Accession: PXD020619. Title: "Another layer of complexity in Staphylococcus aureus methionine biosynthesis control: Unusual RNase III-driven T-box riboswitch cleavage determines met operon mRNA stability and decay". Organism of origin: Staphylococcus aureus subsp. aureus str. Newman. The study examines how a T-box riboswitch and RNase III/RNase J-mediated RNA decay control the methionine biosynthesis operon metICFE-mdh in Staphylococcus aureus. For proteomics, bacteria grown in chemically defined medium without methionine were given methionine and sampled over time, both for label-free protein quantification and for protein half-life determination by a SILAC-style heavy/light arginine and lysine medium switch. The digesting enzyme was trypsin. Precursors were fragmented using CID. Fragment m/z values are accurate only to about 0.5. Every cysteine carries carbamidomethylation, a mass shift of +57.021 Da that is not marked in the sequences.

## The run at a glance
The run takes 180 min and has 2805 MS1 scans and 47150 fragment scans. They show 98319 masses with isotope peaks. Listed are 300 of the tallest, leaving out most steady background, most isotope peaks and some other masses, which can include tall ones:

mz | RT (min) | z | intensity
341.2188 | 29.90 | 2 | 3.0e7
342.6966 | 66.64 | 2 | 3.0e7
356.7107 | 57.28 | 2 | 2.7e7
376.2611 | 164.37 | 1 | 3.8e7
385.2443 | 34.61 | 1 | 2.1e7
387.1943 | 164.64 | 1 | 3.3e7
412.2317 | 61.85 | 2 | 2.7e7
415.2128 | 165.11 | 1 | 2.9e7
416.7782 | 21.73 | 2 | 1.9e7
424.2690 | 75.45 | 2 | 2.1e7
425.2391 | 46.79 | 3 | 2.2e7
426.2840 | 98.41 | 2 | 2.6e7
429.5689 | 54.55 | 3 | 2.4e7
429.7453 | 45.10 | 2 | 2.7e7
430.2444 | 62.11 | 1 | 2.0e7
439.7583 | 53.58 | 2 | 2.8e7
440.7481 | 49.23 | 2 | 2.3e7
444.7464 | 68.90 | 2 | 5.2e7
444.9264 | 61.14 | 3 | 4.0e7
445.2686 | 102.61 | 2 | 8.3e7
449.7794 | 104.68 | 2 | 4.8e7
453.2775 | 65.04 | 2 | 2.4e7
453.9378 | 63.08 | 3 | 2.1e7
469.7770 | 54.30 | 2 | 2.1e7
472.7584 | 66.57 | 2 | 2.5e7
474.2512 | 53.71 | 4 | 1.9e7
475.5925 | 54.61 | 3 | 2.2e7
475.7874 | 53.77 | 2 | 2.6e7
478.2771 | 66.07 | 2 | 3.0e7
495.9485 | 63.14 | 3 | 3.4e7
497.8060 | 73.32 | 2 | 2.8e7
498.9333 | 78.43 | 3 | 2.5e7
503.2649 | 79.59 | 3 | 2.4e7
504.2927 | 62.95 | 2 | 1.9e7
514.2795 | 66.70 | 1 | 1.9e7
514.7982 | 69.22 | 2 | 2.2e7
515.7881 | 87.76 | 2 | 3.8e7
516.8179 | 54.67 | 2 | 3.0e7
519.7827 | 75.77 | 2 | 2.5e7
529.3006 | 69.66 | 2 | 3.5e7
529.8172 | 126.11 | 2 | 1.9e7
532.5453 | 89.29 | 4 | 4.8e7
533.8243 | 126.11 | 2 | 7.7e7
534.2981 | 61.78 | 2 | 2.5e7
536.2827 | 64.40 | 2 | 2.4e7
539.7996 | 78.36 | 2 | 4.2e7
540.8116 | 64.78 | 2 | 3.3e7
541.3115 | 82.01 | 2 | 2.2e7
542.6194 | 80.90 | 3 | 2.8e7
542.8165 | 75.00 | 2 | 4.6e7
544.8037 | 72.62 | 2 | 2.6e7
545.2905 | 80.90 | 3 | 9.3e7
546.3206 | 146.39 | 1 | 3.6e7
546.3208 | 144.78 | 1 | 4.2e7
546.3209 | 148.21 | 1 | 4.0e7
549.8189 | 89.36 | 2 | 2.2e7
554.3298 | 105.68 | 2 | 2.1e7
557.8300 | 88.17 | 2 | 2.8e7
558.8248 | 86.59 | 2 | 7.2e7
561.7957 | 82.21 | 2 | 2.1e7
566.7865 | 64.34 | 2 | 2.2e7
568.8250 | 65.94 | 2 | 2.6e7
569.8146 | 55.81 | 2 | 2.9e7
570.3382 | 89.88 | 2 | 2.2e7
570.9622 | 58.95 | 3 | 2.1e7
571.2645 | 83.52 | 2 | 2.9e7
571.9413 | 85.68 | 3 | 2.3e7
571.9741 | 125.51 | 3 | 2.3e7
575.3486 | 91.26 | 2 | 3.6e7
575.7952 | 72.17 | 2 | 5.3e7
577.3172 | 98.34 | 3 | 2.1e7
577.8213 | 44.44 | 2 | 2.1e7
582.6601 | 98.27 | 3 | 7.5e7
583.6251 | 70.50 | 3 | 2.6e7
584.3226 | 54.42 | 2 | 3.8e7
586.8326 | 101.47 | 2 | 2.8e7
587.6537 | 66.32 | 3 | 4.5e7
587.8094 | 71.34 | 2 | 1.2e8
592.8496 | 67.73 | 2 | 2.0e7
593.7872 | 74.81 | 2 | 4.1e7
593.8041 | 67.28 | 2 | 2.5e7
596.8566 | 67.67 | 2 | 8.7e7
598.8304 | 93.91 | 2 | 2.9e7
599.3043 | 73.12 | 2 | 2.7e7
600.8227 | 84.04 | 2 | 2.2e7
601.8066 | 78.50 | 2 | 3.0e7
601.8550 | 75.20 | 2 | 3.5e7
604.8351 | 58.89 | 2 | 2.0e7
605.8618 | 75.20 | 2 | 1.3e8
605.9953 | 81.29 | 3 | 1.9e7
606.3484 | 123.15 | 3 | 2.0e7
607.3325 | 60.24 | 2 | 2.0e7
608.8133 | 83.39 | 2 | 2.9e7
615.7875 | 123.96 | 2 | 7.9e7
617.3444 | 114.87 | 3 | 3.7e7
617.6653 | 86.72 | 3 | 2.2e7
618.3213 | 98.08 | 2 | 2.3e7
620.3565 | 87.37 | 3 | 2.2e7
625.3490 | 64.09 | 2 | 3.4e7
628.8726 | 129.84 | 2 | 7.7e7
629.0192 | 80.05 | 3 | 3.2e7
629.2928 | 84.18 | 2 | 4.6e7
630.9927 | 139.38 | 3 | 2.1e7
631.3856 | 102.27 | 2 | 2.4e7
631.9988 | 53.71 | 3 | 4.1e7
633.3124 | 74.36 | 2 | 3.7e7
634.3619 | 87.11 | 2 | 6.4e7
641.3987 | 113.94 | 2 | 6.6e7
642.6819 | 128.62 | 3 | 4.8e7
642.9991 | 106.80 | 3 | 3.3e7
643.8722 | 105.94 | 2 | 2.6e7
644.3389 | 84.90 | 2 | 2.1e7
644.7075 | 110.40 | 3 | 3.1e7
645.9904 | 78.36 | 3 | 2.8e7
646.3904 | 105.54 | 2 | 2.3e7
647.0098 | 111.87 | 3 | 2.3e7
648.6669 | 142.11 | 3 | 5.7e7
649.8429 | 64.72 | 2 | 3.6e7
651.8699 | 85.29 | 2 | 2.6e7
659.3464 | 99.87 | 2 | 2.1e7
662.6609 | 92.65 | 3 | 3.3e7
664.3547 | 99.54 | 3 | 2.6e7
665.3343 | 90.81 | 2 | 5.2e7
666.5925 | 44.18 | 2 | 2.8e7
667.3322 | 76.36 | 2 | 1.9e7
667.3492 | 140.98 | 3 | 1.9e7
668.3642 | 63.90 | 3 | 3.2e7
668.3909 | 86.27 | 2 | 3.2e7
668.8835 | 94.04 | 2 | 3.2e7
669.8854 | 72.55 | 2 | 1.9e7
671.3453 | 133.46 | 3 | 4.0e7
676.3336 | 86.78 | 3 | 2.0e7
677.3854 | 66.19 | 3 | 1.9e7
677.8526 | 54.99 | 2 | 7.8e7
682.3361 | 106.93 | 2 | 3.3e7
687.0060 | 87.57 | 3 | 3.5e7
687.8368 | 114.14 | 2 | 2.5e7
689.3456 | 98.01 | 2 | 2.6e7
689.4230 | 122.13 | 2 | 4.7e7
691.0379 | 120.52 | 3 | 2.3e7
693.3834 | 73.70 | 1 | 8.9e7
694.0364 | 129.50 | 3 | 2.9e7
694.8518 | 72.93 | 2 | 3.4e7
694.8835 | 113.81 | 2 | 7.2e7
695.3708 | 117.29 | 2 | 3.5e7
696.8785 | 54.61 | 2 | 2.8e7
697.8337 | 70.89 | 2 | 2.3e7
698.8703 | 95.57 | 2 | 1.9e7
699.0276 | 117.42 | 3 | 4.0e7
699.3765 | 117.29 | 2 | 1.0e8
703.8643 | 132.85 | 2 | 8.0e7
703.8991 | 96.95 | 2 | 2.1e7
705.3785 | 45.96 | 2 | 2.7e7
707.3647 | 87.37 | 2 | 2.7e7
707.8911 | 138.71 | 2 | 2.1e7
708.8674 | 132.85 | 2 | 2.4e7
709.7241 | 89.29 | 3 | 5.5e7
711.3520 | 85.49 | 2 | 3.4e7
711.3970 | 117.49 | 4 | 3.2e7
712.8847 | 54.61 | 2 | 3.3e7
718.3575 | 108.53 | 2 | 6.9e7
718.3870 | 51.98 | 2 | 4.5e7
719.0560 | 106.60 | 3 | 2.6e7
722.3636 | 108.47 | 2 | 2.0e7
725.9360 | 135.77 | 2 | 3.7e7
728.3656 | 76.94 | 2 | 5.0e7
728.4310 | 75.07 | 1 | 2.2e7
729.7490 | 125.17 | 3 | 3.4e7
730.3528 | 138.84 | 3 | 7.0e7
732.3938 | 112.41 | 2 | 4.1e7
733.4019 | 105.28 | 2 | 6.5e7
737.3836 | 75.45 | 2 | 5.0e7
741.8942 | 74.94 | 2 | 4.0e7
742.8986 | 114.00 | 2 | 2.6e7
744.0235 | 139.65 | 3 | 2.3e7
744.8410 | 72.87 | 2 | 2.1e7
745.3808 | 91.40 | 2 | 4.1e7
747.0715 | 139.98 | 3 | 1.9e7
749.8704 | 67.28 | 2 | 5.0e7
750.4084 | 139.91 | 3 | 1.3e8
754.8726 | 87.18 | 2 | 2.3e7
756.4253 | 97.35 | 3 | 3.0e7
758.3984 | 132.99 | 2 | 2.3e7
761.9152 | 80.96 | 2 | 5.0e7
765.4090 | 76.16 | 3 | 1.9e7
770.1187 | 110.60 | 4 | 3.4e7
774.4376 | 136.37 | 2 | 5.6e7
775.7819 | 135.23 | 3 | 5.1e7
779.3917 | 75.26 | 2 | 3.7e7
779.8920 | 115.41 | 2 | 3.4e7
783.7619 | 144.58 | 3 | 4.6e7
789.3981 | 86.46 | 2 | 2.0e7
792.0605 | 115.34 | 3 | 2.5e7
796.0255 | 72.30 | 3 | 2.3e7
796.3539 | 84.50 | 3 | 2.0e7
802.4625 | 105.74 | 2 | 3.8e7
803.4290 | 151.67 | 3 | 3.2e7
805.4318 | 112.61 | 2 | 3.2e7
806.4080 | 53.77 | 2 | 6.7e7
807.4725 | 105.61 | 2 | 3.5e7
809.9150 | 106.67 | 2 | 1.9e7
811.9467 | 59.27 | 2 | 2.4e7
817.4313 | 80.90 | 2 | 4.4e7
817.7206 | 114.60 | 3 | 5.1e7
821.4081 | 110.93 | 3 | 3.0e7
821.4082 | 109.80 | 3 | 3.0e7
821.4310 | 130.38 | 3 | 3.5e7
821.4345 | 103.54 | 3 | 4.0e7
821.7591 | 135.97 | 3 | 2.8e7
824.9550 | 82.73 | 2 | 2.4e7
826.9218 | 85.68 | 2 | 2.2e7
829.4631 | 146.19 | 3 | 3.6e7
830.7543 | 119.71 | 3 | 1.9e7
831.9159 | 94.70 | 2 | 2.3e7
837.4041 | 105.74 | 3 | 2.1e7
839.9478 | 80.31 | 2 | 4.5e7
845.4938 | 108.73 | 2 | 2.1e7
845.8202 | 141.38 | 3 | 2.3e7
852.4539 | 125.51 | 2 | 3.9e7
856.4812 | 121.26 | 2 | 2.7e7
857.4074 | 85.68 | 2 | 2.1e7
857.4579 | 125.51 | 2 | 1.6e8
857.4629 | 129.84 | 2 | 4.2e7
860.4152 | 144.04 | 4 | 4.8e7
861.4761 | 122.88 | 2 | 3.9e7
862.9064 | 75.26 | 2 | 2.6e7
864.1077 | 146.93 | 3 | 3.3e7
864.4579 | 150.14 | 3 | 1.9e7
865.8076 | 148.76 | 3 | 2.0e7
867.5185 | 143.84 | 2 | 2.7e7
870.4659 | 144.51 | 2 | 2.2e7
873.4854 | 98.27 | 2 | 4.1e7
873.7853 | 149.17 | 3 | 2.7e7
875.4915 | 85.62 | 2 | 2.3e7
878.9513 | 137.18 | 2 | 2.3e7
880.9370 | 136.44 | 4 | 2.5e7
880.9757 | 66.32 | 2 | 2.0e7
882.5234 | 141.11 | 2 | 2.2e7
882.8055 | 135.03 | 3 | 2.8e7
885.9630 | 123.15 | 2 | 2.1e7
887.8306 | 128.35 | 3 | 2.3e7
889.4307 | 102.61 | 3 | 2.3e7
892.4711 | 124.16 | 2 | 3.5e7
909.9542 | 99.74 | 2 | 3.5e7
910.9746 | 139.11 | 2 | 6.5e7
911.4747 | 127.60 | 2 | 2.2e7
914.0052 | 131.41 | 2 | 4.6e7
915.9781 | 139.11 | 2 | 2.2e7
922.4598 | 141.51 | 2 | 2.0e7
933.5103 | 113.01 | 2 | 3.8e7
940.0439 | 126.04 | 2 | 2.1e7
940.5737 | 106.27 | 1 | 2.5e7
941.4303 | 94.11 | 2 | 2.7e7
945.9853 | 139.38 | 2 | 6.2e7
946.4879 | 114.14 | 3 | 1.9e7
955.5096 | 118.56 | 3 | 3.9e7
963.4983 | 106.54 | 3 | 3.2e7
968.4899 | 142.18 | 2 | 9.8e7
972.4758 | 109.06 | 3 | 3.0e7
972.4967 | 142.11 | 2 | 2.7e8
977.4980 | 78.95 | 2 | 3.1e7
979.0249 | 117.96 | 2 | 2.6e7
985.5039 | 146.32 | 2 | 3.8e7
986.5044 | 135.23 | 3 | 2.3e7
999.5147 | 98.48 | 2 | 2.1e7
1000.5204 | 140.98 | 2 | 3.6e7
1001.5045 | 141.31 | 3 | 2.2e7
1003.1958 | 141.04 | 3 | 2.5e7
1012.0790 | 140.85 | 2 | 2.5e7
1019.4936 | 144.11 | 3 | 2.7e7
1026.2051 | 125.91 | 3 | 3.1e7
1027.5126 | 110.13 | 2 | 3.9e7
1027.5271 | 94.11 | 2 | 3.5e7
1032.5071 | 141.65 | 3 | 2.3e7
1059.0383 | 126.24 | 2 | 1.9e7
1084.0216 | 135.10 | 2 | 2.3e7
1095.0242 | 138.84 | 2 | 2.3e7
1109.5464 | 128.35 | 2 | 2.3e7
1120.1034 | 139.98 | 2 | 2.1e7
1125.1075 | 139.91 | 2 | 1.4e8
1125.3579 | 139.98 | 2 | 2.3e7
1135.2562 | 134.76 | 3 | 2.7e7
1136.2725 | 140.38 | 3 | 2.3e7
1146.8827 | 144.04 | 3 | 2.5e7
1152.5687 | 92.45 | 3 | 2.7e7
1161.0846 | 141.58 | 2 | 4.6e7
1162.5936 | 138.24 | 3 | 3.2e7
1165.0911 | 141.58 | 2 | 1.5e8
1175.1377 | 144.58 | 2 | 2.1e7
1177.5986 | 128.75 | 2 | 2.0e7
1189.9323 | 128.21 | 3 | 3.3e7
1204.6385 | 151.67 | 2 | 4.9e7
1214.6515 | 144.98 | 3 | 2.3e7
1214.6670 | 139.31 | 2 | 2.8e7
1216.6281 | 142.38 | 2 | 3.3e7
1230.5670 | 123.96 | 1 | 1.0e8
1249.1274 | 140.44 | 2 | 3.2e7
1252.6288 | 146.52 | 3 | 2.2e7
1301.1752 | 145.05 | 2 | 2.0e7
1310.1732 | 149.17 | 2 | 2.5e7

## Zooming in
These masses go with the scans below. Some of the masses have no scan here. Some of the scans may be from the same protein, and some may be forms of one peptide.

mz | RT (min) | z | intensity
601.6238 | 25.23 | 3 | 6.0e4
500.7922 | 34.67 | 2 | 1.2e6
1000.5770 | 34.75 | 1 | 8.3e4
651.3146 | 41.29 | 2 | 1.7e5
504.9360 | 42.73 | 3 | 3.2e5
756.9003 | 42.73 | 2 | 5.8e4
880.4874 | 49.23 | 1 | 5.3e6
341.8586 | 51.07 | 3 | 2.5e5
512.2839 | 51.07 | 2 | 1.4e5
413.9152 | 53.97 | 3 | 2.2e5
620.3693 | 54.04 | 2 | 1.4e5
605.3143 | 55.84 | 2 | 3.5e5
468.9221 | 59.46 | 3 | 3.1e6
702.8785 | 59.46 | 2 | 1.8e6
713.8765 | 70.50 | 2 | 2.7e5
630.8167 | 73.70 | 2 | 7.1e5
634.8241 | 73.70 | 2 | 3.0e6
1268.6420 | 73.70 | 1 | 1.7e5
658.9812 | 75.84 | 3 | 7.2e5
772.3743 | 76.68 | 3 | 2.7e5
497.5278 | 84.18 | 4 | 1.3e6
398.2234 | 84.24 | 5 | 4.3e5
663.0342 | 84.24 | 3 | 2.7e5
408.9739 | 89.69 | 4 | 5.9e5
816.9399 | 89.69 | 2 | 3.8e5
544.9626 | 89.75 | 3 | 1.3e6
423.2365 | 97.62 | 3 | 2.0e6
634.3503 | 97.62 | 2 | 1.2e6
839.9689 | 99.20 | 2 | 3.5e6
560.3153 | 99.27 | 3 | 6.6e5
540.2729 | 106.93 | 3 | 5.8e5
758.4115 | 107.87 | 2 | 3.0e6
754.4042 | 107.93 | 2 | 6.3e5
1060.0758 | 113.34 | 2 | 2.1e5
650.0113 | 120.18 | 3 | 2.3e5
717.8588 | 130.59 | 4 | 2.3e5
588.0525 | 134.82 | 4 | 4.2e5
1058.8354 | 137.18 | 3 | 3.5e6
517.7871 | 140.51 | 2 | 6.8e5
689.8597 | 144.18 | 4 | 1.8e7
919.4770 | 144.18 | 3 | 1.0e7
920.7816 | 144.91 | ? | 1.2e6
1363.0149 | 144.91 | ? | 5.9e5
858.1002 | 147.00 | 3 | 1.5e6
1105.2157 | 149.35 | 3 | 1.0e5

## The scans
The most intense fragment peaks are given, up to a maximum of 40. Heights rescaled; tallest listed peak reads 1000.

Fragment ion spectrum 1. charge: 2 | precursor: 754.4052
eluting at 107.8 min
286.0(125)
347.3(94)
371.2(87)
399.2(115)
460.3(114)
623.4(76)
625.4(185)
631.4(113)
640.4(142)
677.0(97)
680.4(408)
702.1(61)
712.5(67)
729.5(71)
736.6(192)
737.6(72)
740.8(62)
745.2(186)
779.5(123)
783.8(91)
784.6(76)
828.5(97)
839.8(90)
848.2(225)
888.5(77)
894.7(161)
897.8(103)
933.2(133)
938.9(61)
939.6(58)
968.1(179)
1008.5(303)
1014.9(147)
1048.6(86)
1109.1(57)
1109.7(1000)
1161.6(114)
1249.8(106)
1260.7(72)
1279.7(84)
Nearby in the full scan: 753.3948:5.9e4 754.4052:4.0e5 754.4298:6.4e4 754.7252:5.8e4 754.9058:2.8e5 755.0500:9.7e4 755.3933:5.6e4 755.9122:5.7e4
Top candidate: DLGITNDVGYIVTK
Conf.: very high
What each peak is:
286.0 → b3
347.3 → y3
371.2 → a4
399.2 → b4
460.3 → y4
623.4 → y5
631.4 → y12-H2O^2
640.4 → y12^2
680.4 → y6
712.5 → b7-NH3
729.5 → b7
779.5 → y7
828.5 → b8
894.7 → y8
1008.5 → y9
1048.6 → b10
1109.7 → y10
1161.6 → b11
1260.7 → b12
1279.7 → y12

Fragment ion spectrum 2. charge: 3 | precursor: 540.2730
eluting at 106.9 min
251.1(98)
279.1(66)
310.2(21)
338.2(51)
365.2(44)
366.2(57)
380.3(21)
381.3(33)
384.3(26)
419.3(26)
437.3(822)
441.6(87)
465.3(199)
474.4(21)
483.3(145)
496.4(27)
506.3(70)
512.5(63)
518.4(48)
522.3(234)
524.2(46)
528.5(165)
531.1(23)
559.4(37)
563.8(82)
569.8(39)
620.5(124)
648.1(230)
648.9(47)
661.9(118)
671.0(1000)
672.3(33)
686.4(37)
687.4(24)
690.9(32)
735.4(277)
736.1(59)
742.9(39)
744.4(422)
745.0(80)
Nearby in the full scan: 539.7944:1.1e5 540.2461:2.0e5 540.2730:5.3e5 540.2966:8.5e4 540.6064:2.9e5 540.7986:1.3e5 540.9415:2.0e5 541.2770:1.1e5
Top candidate: MFTIDFSDHTGLVK[+8.0142]
Conf.: high
What each peak is:
251.1 → a2
279.1 → b2
465.3 → a4
506.3 → y9^2
563.8 → y10^2
620.5 → y11^2
661.9 → y12-H2O^2
671.0 → y12^2
735.4 → y13-H2O^2
744.4 → y13^2

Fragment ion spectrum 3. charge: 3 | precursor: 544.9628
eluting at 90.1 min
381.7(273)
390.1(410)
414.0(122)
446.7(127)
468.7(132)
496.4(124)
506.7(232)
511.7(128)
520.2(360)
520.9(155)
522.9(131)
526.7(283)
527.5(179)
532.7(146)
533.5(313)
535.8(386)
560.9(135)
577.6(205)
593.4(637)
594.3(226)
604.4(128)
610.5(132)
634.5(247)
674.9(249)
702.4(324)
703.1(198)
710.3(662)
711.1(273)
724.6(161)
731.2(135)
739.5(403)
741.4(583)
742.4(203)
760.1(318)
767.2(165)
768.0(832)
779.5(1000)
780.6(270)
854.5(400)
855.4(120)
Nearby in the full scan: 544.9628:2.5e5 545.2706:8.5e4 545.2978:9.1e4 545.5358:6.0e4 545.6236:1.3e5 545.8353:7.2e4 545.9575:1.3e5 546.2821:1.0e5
Top candidate: NDK[+8.0142]IDFIWSHTLK[+8.0142]
Conf.: very high
What each peak is:
390.1 → y6^2
446.7 → y7^2
593.4 → y5
634.5 → y10^2
702.4 → y11^2
741.4 → b6
742.4 → b6 isotope
760.1 → y12^2
779.5 → y6
780.6 → y6 isotope
854.5 → b7
855.4 → b7 isotope

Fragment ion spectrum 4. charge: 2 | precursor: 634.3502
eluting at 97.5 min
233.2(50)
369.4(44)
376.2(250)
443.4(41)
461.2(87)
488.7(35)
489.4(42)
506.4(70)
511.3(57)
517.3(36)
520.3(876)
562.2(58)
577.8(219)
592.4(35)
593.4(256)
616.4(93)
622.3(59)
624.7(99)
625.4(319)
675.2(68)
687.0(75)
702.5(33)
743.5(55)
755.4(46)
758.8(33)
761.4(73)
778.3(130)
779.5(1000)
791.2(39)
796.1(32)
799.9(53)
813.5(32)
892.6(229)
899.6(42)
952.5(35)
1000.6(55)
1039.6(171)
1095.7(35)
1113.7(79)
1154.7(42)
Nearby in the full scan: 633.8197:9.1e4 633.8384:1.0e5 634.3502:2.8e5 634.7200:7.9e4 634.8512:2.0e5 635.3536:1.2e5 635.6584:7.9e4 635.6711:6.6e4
Against scan 3, the neutral mass is about 365.18 Da lighter. The peaks in common include scan 3's y5 and y6. Shifted by that mass, divided by the ion's charge: that scan's b6 to 376.2 (b3 here), y12^2 to 577.8 (y9^2 here).
Top candidate: IDFIWSHTLK[+8.0142]
Conf.: very high
What each peak is:
369.4 → y3
376.2 → b3
461.2 → a4
506.4 → y4
520.3 → y8^2
577.8 → y9^2
593.4 → y5
625.4 → p-H2O^2
761.4 → y6-H2O
779.5 → y6
892.6 → y7
899.6 → b7
1000.6 → b8
1039.6 → y8
1095.7 → b9-H2O
1113.7 → b9
1154.7 → y9

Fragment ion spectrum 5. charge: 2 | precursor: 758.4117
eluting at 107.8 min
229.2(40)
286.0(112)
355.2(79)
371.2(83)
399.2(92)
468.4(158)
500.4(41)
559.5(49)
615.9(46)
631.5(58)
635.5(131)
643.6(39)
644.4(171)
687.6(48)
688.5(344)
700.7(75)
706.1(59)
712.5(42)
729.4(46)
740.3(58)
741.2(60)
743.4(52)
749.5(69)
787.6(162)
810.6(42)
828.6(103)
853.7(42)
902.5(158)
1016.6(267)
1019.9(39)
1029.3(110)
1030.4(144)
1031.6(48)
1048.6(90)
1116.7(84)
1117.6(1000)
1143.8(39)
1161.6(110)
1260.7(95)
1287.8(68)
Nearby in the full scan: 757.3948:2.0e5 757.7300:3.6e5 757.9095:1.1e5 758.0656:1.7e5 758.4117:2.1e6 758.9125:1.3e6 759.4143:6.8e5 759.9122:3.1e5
Compared with scan 1, this peptide measures about 8.01 Da heavier. Recurring here: scan 1's b3, b4, b7, b8, b10, b11 and b12. Shifted by that mass: that scan's y3 to 355.2, y4 to 468.4, y5 to 631.5, y6 to 688.5, y7 to 787.6.
Top candidate: DLGITNDVGYIVTK[+8.0142]
Conf.: very high
What each peak is:
229.2 → b2
286.0 → b3
355.2 → y3
371.2 → a4
399.2 → b4
468.4 → y4
500.4 → b5
559.5 → y10^2
615.9 → y11^2
631.5 → y5
635.5 → y12-H2O^2
644.4 → y12^2
688.5 → y6
729.4 → b7
749.5 → p-H2O^2
787.6 → y7
828.6 → b8
902.5 → y8
1016.6 → y9
1031.6 → b10-NH3
1048.6 → b10
1117.6 → y10
1161.6 → b11
1260.7 → b12
1287.8 → y12

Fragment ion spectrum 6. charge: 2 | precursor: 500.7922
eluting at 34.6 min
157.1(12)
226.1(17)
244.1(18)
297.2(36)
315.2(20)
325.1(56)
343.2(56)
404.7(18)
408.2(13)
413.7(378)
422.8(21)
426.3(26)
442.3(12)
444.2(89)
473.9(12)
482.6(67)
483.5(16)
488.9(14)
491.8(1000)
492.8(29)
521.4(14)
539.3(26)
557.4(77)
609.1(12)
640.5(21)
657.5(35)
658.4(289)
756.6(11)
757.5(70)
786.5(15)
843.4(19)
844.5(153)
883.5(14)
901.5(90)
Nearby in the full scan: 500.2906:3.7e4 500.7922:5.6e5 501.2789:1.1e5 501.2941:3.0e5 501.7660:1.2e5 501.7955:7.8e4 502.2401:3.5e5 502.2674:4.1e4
Top candidate: VGSVTLTSTK[+8.0142]
Conf.: very high
What each peak is:
157.1 → b2
244.1 → b3
315.2 → a4
413.7 → y8-H2O^2
422.8 → y8^2
444.2 → y4 or b5
491.8 → p-H2O^2
658.4 → y6 or b7
757.5 → y7
844.5 → y8
883.5 → y9-H2O
901.5 → y9

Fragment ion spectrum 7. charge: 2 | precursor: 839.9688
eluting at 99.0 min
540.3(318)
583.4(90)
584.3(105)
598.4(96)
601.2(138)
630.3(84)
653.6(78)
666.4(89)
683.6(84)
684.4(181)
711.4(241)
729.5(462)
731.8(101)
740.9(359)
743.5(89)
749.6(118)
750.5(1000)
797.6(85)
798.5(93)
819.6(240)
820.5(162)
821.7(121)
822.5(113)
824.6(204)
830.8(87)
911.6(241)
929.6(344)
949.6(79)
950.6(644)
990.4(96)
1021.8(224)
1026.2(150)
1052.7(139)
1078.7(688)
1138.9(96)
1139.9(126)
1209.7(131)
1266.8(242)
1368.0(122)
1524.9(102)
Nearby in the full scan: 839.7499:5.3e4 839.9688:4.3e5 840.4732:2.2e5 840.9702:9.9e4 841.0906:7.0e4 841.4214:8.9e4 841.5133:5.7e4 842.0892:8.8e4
Top candidate: VVITGMGALSPIGNDVK[+8.0142]
Conf.: very high
What each peak is:
540.3 → y5
583.4 → b6-H2O
653.6 → y6
684.4 → y14^2
711.4 → b8-H2O
729.5 → b8
740.9 → y15^2
750.5 → y7
819.6 → y8-H2O
824.6 → b9-H2O
911.6 → b10-H2O
929.6 → b10
950.6 → y9
1021.8 → y10
1078.7 → y11
1139.9 → b12
1209.7 → y12
1266.8 → y13
1524.9 → b16

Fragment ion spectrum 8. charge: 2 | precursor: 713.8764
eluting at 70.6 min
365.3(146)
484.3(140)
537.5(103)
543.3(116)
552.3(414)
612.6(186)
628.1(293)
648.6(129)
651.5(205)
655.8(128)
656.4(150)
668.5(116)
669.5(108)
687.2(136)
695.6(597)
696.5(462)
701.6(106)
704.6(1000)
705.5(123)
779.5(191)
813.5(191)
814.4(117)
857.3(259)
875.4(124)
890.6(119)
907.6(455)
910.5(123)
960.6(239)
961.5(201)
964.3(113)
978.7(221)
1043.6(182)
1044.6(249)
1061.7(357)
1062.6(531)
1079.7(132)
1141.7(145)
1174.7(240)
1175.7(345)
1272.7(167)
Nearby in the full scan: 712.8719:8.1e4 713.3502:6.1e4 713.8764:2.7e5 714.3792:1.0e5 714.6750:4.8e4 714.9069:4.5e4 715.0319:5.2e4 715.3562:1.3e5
Top candidate: ESMTAQQVGNIIK[+8.0142]
Conf.: very high
What each peak is:
552.3 → y5
651.5 → y6
704.6 → p-H2O^2
779.5 → y7
875.4 → b8
890.6 → y8-NH3
907.6 → y8
960.6 → y9-H2O
978.7 → y9
1062.6 → y10-NH3
1079.7 → y10
1141.7 → b11-H2O
1272.7 → b12

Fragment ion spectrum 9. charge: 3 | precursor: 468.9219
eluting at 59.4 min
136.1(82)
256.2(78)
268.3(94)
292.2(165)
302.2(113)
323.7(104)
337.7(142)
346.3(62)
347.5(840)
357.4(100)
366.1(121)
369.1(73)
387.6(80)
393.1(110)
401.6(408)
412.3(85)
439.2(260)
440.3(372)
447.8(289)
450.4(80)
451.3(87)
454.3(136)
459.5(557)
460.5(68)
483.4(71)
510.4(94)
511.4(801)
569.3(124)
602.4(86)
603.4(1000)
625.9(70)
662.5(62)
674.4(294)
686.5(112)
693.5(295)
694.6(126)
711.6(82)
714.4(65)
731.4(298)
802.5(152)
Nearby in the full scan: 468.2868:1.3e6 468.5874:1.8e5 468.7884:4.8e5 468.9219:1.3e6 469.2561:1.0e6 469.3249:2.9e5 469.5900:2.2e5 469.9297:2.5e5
Top candidate: K[+8.0142]FGAVYQYGDIK[+8.0142]
Conf.: very high
What each peak is:
136.1 → Y immonium
268.3 → y2
302.2 → y5^2
337.7 → b6^2
357.4 → y6-H2O^2
401.6 → b7^2
412.3 → b4
440.3 → y4
447.8 → y7^2
511.4 → b5
569.3 → b10^2
603.4 → y5
674.4 → b6
714.4 → y6-NH3
731.4 → y6
802.5 → b7

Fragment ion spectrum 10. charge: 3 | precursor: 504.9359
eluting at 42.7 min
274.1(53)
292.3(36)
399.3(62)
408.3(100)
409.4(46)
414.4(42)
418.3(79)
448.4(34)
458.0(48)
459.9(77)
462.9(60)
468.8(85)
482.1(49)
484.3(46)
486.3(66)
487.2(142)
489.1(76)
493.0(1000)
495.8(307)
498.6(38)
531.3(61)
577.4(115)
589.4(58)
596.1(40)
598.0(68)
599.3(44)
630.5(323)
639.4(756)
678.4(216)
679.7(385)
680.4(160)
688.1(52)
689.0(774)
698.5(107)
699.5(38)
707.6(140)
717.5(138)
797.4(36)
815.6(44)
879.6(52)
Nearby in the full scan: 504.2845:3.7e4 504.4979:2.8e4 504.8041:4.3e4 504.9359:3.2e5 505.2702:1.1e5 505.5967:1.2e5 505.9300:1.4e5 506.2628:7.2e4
Top candidate: K[+8.0142]VSEFVHTYTQR[+10.0083]
Conf.: very high
What each peak is:
408.3 → y6^2
414.4 → y3
418.3 → b7^2
458.0 → y7^2
468.8 → b8^2
531.3 → y8^2
577.4 → y4
596.1 → y9^2
599.3 → b5
630.5 → y10-H2O^2
639.4 → y10^2
678.4 → y5
689.0 → y11^2
698.5 → b6
699.5 → b6 isotope
797.4 → y6-H2O
815.6 → y6

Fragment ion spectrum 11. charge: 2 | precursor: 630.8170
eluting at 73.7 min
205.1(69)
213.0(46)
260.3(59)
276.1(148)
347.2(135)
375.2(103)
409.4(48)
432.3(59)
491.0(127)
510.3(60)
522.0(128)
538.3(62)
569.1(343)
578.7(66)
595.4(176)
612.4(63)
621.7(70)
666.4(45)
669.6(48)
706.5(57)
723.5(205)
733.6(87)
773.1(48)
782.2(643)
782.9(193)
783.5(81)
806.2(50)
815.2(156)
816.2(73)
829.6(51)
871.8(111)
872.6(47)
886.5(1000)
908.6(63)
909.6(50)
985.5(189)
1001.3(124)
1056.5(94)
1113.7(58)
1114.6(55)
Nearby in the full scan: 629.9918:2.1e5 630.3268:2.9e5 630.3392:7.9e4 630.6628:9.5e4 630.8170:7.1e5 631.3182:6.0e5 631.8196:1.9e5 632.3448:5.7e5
Top candidate: FGAVYQYGDIK
Conf.: very high
What each peak is:
205.1 → b2
260.3 → y2
276.1 → b3
347.2 → a4
375.2 → y3 or b4
432.3 → y4
510.3 → a5
538.3 → b5
595.4 → y5
666.4 → b6
706.5 → y6-NH3
723.5 → y6
829.6 → b7
886.5 → y7
985.5 → y8
1001.3 → b9
1056.5 → y9
1113.7 → y10

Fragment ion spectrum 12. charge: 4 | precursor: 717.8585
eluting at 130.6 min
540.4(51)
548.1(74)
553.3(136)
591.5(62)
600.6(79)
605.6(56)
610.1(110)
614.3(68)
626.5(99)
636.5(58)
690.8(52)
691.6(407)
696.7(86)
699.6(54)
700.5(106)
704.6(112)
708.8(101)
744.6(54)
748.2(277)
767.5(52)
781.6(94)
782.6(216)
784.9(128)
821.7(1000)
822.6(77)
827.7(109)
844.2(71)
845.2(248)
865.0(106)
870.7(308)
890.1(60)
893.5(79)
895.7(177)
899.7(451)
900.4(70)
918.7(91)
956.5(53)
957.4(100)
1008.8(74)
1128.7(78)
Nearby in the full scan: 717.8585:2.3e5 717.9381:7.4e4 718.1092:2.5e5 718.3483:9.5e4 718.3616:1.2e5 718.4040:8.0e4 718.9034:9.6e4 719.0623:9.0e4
Top candidate: DGSEETHEADGVFIYIGMK[+8.0142]PLTAPFK[+8.0142]
Conf.: very high
What each peak is:
553.3 → y5-H2O or y10^2
610.1 → y11^2
614.3 → b12^2
691.6 → y12^2
696.7 → b19^3
744.6 → b14^2
748.2 → y13^2
781.6 → y7
821.7 → y14^2
827.7 → y22^3
870.7 → y23^3 or y15^2
899.7 → y16^2 or y24^3
918.7 → y25^3
956.5 → b9
957.4 → y17^2

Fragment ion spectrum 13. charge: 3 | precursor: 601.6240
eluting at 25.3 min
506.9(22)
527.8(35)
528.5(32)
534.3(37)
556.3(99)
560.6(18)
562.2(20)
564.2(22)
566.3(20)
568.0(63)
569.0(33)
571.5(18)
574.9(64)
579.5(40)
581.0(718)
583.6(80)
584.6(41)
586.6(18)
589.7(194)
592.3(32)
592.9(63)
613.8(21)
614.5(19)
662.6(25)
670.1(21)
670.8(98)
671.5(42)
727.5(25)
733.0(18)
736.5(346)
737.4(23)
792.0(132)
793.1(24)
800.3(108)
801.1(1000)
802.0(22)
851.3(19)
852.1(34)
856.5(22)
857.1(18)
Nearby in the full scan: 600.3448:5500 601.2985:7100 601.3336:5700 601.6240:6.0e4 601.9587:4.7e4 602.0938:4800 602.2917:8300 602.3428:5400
Top candidate: TTEMNDVTNHQPNR[+10.0083]K[+8.0142]
Conf.: very high
What each peak is:
506.9 → y8^2
556.3 → y9^2
670.8 → y11^2
736.5 → y12^2
792.0 → y13-H2O^2
801.1 → y13^2

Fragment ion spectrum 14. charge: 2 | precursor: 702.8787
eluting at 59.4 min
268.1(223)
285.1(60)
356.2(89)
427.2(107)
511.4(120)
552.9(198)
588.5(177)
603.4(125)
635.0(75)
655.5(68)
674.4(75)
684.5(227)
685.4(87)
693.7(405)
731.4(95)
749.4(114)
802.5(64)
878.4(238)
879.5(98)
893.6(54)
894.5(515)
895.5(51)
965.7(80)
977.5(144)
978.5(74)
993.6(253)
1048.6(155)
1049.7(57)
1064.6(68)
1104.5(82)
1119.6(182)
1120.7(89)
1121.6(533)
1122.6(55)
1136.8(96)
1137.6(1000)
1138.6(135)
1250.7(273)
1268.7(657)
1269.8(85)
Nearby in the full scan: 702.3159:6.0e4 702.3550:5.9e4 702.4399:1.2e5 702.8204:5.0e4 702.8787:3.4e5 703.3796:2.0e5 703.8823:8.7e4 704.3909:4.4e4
The same neutral mass as scan 9, at another charge and at about the same time. Shared peaks include scan 9's b5, b6, b7, y2, y5 and y6.
Top candidate: K[+8.0142]FGAVYQYGDIK[+8.0142]
Conf.: very high
What each peak is:
268.1 → y2
511.4 → b5
603.4 → y5
635.0 → y11^2
674.4 → b6
693.7 → p-H2O^2
731.4 → y6
802.5 → b7
894.5 → y7
895.5 → y7 isotope
965.7 → b8
993.6 → y8
1064.6 → y9
1119.6 → b10-H2O
1120.7 → b10-H2O isotope
1121.6 → y10
1122.6 → y10 isotope
1137.6 → b10
1138.6 → b10 isotope
1250.7 → b11
1268.7 → y11
1269.8 → y11 isotope

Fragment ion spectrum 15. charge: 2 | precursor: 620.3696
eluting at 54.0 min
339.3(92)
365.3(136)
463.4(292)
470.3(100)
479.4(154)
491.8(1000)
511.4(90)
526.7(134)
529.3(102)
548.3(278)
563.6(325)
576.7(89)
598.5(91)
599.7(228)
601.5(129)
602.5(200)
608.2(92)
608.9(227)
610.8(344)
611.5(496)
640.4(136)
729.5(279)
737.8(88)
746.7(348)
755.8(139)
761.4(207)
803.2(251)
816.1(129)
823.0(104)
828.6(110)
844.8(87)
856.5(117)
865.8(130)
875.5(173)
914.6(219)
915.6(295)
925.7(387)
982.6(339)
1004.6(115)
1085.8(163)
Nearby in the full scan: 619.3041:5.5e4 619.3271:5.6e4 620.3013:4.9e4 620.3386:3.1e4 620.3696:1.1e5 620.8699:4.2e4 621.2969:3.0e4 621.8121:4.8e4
Top candidate: SGIGPVIHNPIK[+8.0142]
Conf.: very high
What each peak is:
365.3 → y3
463.4 → y8^2
479.4 → y4
491.8 → y9^2
511.4 → b6
548.3 → y10^2
598.5 → y5-H2O
611.5 → p-H2O^2
729.5 → y6
761.4 → b8
828.6 → y7
875.5 → b9
925.7 → y8
982.6 → y9
1085.8 → b11

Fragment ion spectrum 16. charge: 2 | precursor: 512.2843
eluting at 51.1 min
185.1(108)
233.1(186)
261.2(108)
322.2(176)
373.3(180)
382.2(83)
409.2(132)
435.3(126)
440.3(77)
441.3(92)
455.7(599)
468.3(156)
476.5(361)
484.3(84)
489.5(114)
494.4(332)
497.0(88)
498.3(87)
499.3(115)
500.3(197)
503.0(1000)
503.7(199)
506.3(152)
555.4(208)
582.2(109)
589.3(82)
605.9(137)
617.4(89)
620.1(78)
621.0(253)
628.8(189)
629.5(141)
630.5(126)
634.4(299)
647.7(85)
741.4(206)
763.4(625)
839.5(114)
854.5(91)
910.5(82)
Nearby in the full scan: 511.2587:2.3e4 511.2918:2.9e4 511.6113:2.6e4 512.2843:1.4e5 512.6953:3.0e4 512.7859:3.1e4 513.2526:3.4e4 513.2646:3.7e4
Top candidate: IFEQALHR[+10.0083]
Conf.: very high
What each peak is:
185.1 → y1
233.1 → a2
261.2 → b2
322.2 → y2
382.2 → y6^2
435.3 → y3
455.7 → y7^2
500.3 → b4-H2O
503.0 → p-H2O^2
506.3 → y4
589.3 → b5
617.4 → y5-NH3
634.4 → y5
763.4 → y6
839.5 → b7
910.5 → y7

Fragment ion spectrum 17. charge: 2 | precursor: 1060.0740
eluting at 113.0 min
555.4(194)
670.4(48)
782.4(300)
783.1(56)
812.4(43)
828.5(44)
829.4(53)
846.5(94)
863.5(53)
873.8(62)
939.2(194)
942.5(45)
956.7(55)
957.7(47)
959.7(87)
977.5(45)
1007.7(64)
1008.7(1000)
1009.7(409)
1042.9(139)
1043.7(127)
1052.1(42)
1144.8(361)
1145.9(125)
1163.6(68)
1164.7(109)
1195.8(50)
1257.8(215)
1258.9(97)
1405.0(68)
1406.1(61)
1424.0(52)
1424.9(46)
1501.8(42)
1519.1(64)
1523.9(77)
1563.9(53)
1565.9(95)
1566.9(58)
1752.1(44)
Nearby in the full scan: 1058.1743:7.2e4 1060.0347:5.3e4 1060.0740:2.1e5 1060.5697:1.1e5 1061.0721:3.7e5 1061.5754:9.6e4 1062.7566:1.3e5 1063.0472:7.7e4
Top candidate: no confident match

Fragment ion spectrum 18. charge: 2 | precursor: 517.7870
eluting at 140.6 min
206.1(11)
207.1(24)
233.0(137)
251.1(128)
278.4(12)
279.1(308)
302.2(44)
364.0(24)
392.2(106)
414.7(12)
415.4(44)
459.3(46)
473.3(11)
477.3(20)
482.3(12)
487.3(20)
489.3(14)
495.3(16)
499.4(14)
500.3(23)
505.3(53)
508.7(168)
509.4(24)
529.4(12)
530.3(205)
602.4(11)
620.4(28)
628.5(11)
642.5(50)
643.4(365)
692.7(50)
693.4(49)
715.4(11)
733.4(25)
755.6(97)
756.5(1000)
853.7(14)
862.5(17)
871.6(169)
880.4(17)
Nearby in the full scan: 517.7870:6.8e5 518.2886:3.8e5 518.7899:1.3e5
Top candidate: YDLLDIFK[+8.0142]
Conf.: very high
What each peak is:
251.1 → a2
279.1 → b2
302.2 → y2
392.2 → b3
415.4 → y3
477.3 → a4
487.3 → b4-H2O
505.3 → b4
508.7 → p-H2O^2
530.3 → y4
620.4 → b5
643.4 → y5
733.4 → b6
756.5 → y6
862.5 → b7-H2O
871.6 → y7
880.4 → b7

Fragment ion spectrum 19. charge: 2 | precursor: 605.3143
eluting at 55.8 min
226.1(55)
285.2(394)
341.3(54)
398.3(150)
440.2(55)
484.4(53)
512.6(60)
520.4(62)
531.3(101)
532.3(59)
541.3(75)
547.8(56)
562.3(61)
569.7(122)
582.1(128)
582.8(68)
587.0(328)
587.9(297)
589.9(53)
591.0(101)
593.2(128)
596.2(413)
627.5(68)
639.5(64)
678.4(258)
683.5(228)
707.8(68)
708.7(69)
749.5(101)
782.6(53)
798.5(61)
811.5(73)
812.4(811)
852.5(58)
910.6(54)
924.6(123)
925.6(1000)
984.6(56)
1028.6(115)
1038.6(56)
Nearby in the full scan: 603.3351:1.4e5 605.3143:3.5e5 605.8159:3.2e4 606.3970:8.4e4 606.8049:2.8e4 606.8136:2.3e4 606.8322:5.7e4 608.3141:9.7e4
Top candidate: NGLIENEVDAK[+8.0142]
Conf.: very high
What each peak is:
226.1 → y2
285.2 → b3
341.3 → y3
398.3 → b4
596.2 → p-H2O^2
683.5 → y6
812.4 → y7
852.5 → b8-NH3
925.6 → y8
984.6 → b9

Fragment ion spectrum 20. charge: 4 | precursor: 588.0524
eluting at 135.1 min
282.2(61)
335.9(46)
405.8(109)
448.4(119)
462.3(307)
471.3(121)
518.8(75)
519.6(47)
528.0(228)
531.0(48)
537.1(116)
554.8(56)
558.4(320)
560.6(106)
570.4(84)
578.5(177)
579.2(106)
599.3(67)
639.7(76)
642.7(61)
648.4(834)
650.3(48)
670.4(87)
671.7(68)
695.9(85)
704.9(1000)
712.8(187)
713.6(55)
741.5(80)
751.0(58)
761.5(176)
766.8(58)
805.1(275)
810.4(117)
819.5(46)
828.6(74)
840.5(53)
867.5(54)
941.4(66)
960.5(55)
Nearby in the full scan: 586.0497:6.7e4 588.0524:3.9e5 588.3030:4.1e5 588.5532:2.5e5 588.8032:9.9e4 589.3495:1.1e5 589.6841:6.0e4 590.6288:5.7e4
Top candidate: none found

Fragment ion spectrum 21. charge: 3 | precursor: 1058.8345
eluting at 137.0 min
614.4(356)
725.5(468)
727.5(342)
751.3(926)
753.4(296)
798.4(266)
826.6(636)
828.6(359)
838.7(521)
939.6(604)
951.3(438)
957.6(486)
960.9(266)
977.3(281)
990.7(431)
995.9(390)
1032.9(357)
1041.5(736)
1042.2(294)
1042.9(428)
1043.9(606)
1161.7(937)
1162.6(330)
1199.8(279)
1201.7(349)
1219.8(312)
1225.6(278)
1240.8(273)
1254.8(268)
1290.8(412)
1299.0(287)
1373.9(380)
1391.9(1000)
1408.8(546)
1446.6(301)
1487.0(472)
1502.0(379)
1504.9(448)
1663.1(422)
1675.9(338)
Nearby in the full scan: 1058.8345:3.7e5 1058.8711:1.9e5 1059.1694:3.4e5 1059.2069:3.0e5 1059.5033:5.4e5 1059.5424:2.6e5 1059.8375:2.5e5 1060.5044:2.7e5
Top candidate: GIPGGQMANTEEVENFPGFEMITGPDLSTK[+8.0142]
Conf.: low
What each peak is:
725.5 → y7
798.4 → a9
826.6 → y8
939.6 → y9
995.9 → y18^2
1199.8 → y11
1225.6 → b23^2
1502.0 → b29-H2O^2

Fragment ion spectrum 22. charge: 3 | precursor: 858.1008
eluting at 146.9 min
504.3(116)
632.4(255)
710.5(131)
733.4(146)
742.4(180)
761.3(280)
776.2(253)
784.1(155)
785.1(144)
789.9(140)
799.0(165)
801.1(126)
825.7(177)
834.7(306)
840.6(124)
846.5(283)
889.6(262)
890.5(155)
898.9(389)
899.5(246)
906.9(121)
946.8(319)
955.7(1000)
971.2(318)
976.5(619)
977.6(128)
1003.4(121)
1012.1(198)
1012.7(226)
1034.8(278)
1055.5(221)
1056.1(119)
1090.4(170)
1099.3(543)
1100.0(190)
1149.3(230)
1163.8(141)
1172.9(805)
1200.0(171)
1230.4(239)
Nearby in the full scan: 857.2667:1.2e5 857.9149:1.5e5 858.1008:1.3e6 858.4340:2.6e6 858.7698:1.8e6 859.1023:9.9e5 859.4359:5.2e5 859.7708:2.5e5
Top candidate: IDFSSILETFKDSLSQEQEVTR
Conf.: very high
What each peak is:
504.3 → y4
632.4 → y5
710.5 → y12^2
733.4 → y19^3 or b13-H2O^2
742.4 → b13^2
761.3 → y6
784.1 → y13^2
789.9 → b14-H2O^2
799.0 → b14^2
834.7 → y14^2
889.6 → y7
890.5 → y7 isotope
898.9 → y15^2
906.9 → b16^2
955.7 → y16^2
971.2 → b17^2
976.5 → y8
977.6 → y8 isotope
1012.1 → y17^2
1055.5 → y18^2
1099.3 → y19^2
1149.3 → b20^2
1172.9 → y20^2
1200.0 → b21^2
1230.4 → y21^2

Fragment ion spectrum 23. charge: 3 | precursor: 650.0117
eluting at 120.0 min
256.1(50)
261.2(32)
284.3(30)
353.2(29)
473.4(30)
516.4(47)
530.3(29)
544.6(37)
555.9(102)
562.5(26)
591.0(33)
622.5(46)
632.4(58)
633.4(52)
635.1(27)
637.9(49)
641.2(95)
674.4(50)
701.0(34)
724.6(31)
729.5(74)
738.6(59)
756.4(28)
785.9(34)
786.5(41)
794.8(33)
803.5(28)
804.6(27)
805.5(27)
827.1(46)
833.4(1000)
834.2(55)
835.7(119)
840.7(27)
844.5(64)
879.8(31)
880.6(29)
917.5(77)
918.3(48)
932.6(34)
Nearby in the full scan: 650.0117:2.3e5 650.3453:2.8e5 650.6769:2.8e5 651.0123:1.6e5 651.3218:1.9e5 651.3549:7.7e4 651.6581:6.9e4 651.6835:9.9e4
Top candidate: LFVIGGGDSAVEEGTFLTK[+8.0142]
Conf.: very high
What each peak is:
256.1 → y2
261.2 → b2
473.4 → b4
530.3 → b5
637.9 → b13^2
674.4 → y6
803.5 → y7
835.7 → y17-H2O^2
844.5 → y17^2
917.5 → b10
918.3 → b10 isotope
932.6 → y8

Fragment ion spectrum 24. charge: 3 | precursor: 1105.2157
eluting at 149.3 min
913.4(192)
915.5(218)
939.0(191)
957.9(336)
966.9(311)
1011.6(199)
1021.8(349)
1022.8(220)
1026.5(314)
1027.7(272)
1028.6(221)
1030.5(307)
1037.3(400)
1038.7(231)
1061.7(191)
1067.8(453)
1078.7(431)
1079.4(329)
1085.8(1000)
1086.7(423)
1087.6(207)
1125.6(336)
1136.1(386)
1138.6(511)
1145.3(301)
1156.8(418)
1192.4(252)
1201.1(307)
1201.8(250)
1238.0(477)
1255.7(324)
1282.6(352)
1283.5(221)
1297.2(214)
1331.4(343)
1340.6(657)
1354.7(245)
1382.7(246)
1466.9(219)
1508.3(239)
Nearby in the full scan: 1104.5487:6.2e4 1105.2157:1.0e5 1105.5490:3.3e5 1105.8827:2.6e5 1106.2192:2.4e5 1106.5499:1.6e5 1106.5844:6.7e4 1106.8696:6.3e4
Top candidate: DALDGYDYLVEQGYDEIVVAGLSLGGDFALK[+8.0142]
Conf.: high
What each peak is:
913.4 → b8
915.5 → y9
966.9 → y19^2
1011.6 → y10-NH3
1026.5 → b9
1079.4 → b19^2
1085.8 → y11
1086.7 → y11 isotope
1125.6 → b10
1156.8 → y12
1192.4 → y23-H2O^2
1201.1 → y23^2
1255.7 → y13
1282.6 → y24^2
1340.6 → y25^2
1354.7 → y14 or a12
1382.7 → b12

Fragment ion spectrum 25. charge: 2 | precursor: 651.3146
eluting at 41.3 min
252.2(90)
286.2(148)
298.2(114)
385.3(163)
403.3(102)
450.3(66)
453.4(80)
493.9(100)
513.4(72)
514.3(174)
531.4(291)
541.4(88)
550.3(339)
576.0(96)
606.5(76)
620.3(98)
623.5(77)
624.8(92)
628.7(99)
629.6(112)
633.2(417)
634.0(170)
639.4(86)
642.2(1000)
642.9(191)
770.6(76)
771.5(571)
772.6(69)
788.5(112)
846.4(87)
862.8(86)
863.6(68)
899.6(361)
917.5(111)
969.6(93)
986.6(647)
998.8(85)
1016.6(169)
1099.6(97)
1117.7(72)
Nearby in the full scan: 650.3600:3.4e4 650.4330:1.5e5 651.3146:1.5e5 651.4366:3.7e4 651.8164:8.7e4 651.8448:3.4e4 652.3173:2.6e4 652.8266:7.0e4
Top candidate: DSLSQEQEVTR[+10.0083]
Conf.: very high
What each peak is:
286.2 → y2
298.2 → b3-H2O
385.3 → y3 or b4-H2O
403.3 → b4
450.3 → y7^2
493.9 → y8^2
513.4 → b5-H2O
514.3 → y4
531.4 → b5
541.4 → y9-H2O^2
550.3 → y9^2
770.6 → b7-H2O
771.5 → y6
772.6 → y6 isotope
788.5 → b7
899.6 → y7
917.5 → b8
986.6 → y8
1016.6 → b9
1099.6 → y9 or b10-H2O
1117.7 → b10

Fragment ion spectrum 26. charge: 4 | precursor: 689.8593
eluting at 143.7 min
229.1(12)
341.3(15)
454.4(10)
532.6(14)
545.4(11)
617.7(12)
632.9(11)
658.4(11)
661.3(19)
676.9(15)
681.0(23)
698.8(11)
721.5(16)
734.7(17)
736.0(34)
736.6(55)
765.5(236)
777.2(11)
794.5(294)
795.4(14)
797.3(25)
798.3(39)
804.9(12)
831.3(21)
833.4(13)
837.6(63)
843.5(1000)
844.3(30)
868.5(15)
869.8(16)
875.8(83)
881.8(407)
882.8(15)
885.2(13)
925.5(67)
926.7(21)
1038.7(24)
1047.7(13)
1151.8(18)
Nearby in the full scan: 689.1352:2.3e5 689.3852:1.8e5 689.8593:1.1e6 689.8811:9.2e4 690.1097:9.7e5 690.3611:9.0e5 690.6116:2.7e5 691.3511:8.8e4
Top candidate: IDFSSILETFK[+8.0142]DSLSQEQEVTR[+10.0083]R[+10.0083]
Conf.: very high
What each peak is:
736.6 → y18^3
765.5 → y19^3
843.5 → y21^3
875.8 → y14^2 or y22-H2O^3
881.8 → y22^3
926.7 → y15^2
1038.7 → y17-H2O^2

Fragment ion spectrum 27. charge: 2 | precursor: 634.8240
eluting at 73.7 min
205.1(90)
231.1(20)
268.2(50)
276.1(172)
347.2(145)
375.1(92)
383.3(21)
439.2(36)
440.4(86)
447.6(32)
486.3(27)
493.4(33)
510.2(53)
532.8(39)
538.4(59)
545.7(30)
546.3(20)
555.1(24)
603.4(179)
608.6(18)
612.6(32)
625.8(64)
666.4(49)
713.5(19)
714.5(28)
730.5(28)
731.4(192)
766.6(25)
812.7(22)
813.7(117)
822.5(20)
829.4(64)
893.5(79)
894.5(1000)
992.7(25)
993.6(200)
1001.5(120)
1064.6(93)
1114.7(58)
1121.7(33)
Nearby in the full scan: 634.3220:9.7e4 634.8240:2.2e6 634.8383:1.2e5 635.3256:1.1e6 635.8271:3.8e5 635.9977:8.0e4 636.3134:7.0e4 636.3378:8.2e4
Compared with scan 11, the neutral mass is about 8.01 Da heavier. Recurring here: that scan's b2, b3, b5, b6, b7 and b9. Moved by the same mass: that scan's y2 to 268.2, y4 to 440.4, y5 to 603.4, y6 to 731.4, y7 to 894.5.
Top candidate: FGAVYQYGDIK[+8.0142]
Conf.: very high
What each peak is:
205.1 → b2
268.2 → y2
276.1 → b3
347.2 → a4
375.1 → b4
383.3 → y3
440.4 → y4
532.8 → y9^2
538.4 → b5
603.4 → y5
625.8 → p-H2O^2
666.4 → b6
713.5 → y6-H2O
714.5 → y6-NH3
731.4 → y6
829.4 → b7
894.5 → y7
993.6 → y8
1001.5 → b9
1064.6 → y9
1114.7 → b10
1121.7 → y10

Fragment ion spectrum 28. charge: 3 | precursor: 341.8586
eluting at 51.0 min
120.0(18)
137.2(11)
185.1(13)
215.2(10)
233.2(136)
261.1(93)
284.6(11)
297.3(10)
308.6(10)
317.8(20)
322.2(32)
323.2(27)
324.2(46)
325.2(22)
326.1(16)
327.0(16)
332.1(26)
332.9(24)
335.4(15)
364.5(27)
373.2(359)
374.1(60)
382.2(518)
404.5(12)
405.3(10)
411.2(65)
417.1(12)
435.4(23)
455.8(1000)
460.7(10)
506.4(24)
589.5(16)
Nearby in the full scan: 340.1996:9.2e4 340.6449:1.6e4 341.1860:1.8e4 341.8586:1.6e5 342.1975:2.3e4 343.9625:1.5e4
The same neutral mass as scan 16, at another charge and at about the same time. Shared peaks include scan 16's b2, y2, y3, y4, y6^2 and y7^2.
Top candidate: IFEQALHR[+10.0083]
Conf.: very high
What each peak is:
233.2 → a2
261.1 → b2
317.8 → y5^2
322.2 → y2
373.2 → y6-H2O^2 or b3-NH3
382.2 → y6^2
411.2 → b7-H2O^2
435.4 → y3
455.8 → y7^2
506.4 → y4

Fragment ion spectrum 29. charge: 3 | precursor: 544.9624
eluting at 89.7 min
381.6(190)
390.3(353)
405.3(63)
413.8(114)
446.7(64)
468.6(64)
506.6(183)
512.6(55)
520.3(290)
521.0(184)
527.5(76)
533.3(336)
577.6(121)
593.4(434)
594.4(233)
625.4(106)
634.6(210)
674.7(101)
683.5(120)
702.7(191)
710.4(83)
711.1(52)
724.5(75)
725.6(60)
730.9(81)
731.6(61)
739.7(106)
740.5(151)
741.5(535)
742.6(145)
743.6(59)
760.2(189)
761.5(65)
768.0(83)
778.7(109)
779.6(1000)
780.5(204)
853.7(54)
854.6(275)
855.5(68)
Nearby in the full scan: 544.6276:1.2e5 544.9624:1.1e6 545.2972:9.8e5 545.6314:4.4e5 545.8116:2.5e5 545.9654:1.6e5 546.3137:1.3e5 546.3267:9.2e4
The same precursor as scan 3 and at about the same time. The peaks in common include that scan's b7, y5, y6, y6^2, y7^2, y10^2, y11^2 and y12^2.
Top candidate: NDK[+8.0142]IDFIWSHTLK[+8.0142]
Conf.: very high
What each peak is:
390.3 → y6^2
446.7 → y7^2
593.4 → y5
634.6 → y10^2
683.5 → b11^2
702.7 → y11^2
724.5 → b6-NH3
741.5 → b6
742.6 → b6 isotope
760.2 → y12^2
761.5 → y6-H2O
779.6 → y6
780.5 → y6 isotope
854.6 → b7
855.5 → b7 isotope

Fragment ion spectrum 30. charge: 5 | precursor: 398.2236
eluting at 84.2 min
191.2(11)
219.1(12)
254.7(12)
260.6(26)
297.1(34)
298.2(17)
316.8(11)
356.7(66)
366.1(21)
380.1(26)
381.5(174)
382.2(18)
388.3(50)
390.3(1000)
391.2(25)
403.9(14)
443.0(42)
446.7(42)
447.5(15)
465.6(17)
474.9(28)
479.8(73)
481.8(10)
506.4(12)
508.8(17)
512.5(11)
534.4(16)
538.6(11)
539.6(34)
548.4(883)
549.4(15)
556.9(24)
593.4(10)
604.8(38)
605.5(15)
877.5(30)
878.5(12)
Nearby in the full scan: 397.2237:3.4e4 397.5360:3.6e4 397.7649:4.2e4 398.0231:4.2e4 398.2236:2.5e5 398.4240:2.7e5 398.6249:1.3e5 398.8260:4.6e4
Top candidate: AFK[+8.0142]NDK[+8.0142]IDFIWSHTLK[+8.0142]
Conf.: high
What each peak is:
297.1 → y5^2
366.1 → b9^3
381.5 → y6-H2O^2
390.3 → y6^2
446.7 → y7^2
474.9 → b8^2
548.4 → b9^2
604.8 → b10^2

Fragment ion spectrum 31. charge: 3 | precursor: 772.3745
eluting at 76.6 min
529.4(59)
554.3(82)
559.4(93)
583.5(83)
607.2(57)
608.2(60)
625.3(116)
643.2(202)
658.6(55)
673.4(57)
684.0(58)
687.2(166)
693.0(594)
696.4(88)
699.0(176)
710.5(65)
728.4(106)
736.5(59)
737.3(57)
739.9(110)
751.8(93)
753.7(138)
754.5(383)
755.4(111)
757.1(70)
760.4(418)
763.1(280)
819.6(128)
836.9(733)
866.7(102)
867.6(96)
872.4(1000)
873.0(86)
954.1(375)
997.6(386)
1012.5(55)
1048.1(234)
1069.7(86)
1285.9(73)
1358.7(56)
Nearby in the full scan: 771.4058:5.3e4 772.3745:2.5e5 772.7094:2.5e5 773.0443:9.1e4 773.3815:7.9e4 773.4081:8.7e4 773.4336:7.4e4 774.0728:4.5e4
Top candidate: GYTSYAPQYEGHAAPPDEILK[+8.0142]
Conf.: high
What each peak is:
554.3 → b5-H2O
607.2 → y5-H2O
608.2 → y5-NH3
625.3 → y5
643.2 → b6
739.9 → b14-H2O^2
753.7 → y20^3
819.6 → y7
836.9 → y15^2
872.4 → y16^2
954.1 → y17^2
997.6 → y18^2
1048.1 → y19^2

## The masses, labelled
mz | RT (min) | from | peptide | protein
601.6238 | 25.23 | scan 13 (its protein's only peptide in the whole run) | TTEMNDVTNHQPNR[+10.0083]K[+8.0142] | Uncharacterized protein (A0A0H3KA25) (rests on one peptide)
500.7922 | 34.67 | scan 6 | VGSVTLTSTK[+8.0142] | trxB
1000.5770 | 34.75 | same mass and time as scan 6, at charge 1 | VGSVTLTSTK[+8.0142] | trxB
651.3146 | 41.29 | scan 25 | DSLSQEQEVTR[+10.0083] | ftnA
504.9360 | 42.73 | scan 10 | K[+8.0142]VSEFVHTYTQR[+10.0083] | hemE
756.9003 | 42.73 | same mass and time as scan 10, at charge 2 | K[+8.0142]VSEFVHTYTQR[+10.0083] | hemE
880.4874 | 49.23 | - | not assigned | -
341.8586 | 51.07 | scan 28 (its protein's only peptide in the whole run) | IFEQALHR[+10.0083] | Uncharacterized protein (A0A0H3KEL6) (rests on one peptide)
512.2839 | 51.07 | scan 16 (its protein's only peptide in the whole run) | IFEQALHR[+10.0083] | Uncharacterized protein (A0A0H3KEL6) (rests on one peptide)
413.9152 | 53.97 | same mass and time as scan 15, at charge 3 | SGIGPVIHNPIK[+8.0142] | hemE
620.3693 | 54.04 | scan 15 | SGIGPVIHNPIK[+8.0142] | hemE
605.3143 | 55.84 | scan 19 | NGLIENEVDAK[+8.0142] | D-isomer specific 2-hydroxyacid dehydrogenase family protein (A0A0H3KDL7)
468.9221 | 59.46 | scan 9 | K[+8.0142]FGAVYQYGDIK[+8.0142] | trxB
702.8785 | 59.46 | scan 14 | K[+8.0142]FGAVYQYGDIK[+8.0142] | trxB
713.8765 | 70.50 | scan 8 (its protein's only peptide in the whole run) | ESMTAQQVGNIIK[+8.0142] | Glycerate kinase (A0A0H3KIN2) (rests on one peptide)
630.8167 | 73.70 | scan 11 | FGAVYQYGDIK | trxB
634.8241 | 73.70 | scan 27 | FGAVYQYGDIK[+8.0142] | trxB
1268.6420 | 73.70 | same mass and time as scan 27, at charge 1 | FGAVYQYGDIK[+8.0142] | trxB
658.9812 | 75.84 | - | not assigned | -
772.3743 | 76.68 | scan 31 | GYTSYAPQYEGHAAPPDEILK[+8.0142] | Carboxylesterase (A0A0H3K7L4)
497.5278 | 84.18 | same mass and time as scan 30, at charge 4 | AFK[+8.0142]NDK[+8.0142]IDFIWSHTLK[+8.0142] | trxB
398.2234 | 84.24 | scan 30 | AFK[+8.0142]NDK[+8.0142]IDFIWSHTLK[+8.0142] | trxB
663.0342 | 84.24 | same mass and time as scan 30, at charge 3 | AFK[+8.0142]NDK[+8.0142]IDFIWSHTLK[+8.0142] | trxB
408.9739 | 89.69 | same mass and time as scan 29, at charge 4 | NDK[+8.0142]IDFIWSHTLK[+8.0142] | trxB
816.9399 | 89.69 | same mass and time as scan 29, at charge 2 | NDK[+8.0142]IDFIWSHTLK[+8.0142] | trxB
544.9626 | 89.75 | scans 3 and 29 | NDK[+8.0142]IDFIWSHTLK[+8.0142] | trxB
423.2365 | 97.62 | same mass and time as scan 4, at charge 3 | IDFIWSHTLK[+8.0142] | trxB
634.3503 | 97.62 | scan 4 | IDFIWSHTLK[+8.0142] | trxB
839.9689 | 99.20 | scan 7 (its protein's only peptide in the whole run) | VVITGMGALSPIGNDVK[+8.0142] | fabF (rests on one peptide)
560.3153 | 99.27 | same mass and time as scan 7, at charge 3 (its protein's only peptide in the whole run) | VVITGMGALSPIGNDVK[+8.0142] | fabF (rests on one peptide)
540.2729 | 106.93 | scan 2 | MFTIDFSDHTGLVK[+8.0142] | ybeY
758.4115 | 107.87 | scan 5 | DLGITNDVGYIVTK[+8.0142] | trxB
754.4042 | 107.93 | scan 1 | DLGITNDVGYIVTK | trxB
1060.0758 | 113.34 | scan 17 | not assigned | -
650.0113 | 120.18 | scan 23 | LFVIGGGDSAVEEGTFLTK[+8.0142] | trxB
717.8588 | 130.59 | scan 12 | DGSEETHEADGVFIYIGMK[+8.0142]PLTAPFK[+8.0142] | trxB
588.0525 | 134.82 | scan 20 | not assigned | -
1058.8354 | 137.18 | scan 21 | GIPGGQMANTEEVENFPGFEMITGPDLSTK[+8.0142] (uncertain) | trxB, if the peptide is right
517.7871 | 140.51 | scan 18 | YDLLDIFK[+8.0142] | D-isomer specific 2-hydroxyacid dehydrogenase family protein (A0A0H3KDL7)
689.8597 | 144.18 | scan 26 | IDFSSILETFK[+8.0142]DSLSQEQEVTR[+10.0083]R[+10.0083] | ftnA
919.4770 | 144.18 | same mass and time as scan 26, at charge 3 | IDFSSILETFK[+8.0142]DSLSQEQEVTR[+10.0083]R[+10.0083] | ftnA
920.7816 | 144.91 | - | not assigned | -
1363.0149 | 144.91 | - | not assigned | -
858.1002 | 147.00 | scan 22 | IDFSSILETFKDSLSQEQEVTR | ftnA
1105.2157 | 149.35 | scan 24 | DALDGYDYLVEQGYDEIVVAGLSLGGDFALK[+8.0142] | Carboxylesterase (A0A0H3K7L4)

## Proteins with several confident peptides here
- Scans 1, 3, 4, 5, 6, 9, 11, 12, 14, 23, 27, 29 and 30: 9 peptides of Thioredoxin reductase (trxB, P66010). These scans cover residues 73-84, 147-165, 189-204 and 213-262 of its 311 residues. Scan 21 may belong here too.
- Scans 10 and 15: 2 peptides of Uroporphyrinogen decarboxylase (hemE, A6QI15). These scans cover residues 92-103 and 334-345 of its 345 residues.
- Scans 18 and 19: 2 peptides of D-isomer specific 2-hydroxyacid dehydrogenase family protein (NWMN_1754, A0A0H3KDL7). These scans cover residues 286-293 and 303-313 of its 316 residues.
- Scans 22, 25 and 26: 3 peptides of Bacterial non-heme ferritin (ftnA, Q99SZ3). These scans cover residues 78-100 of its 166 residues.
- Scans 24 and 31: 2 peptides of Carboxylesterase (NWMN_0748, A0A0H3K7L4). These scans cover residues 42-62 and 71-101 of its 246 residues.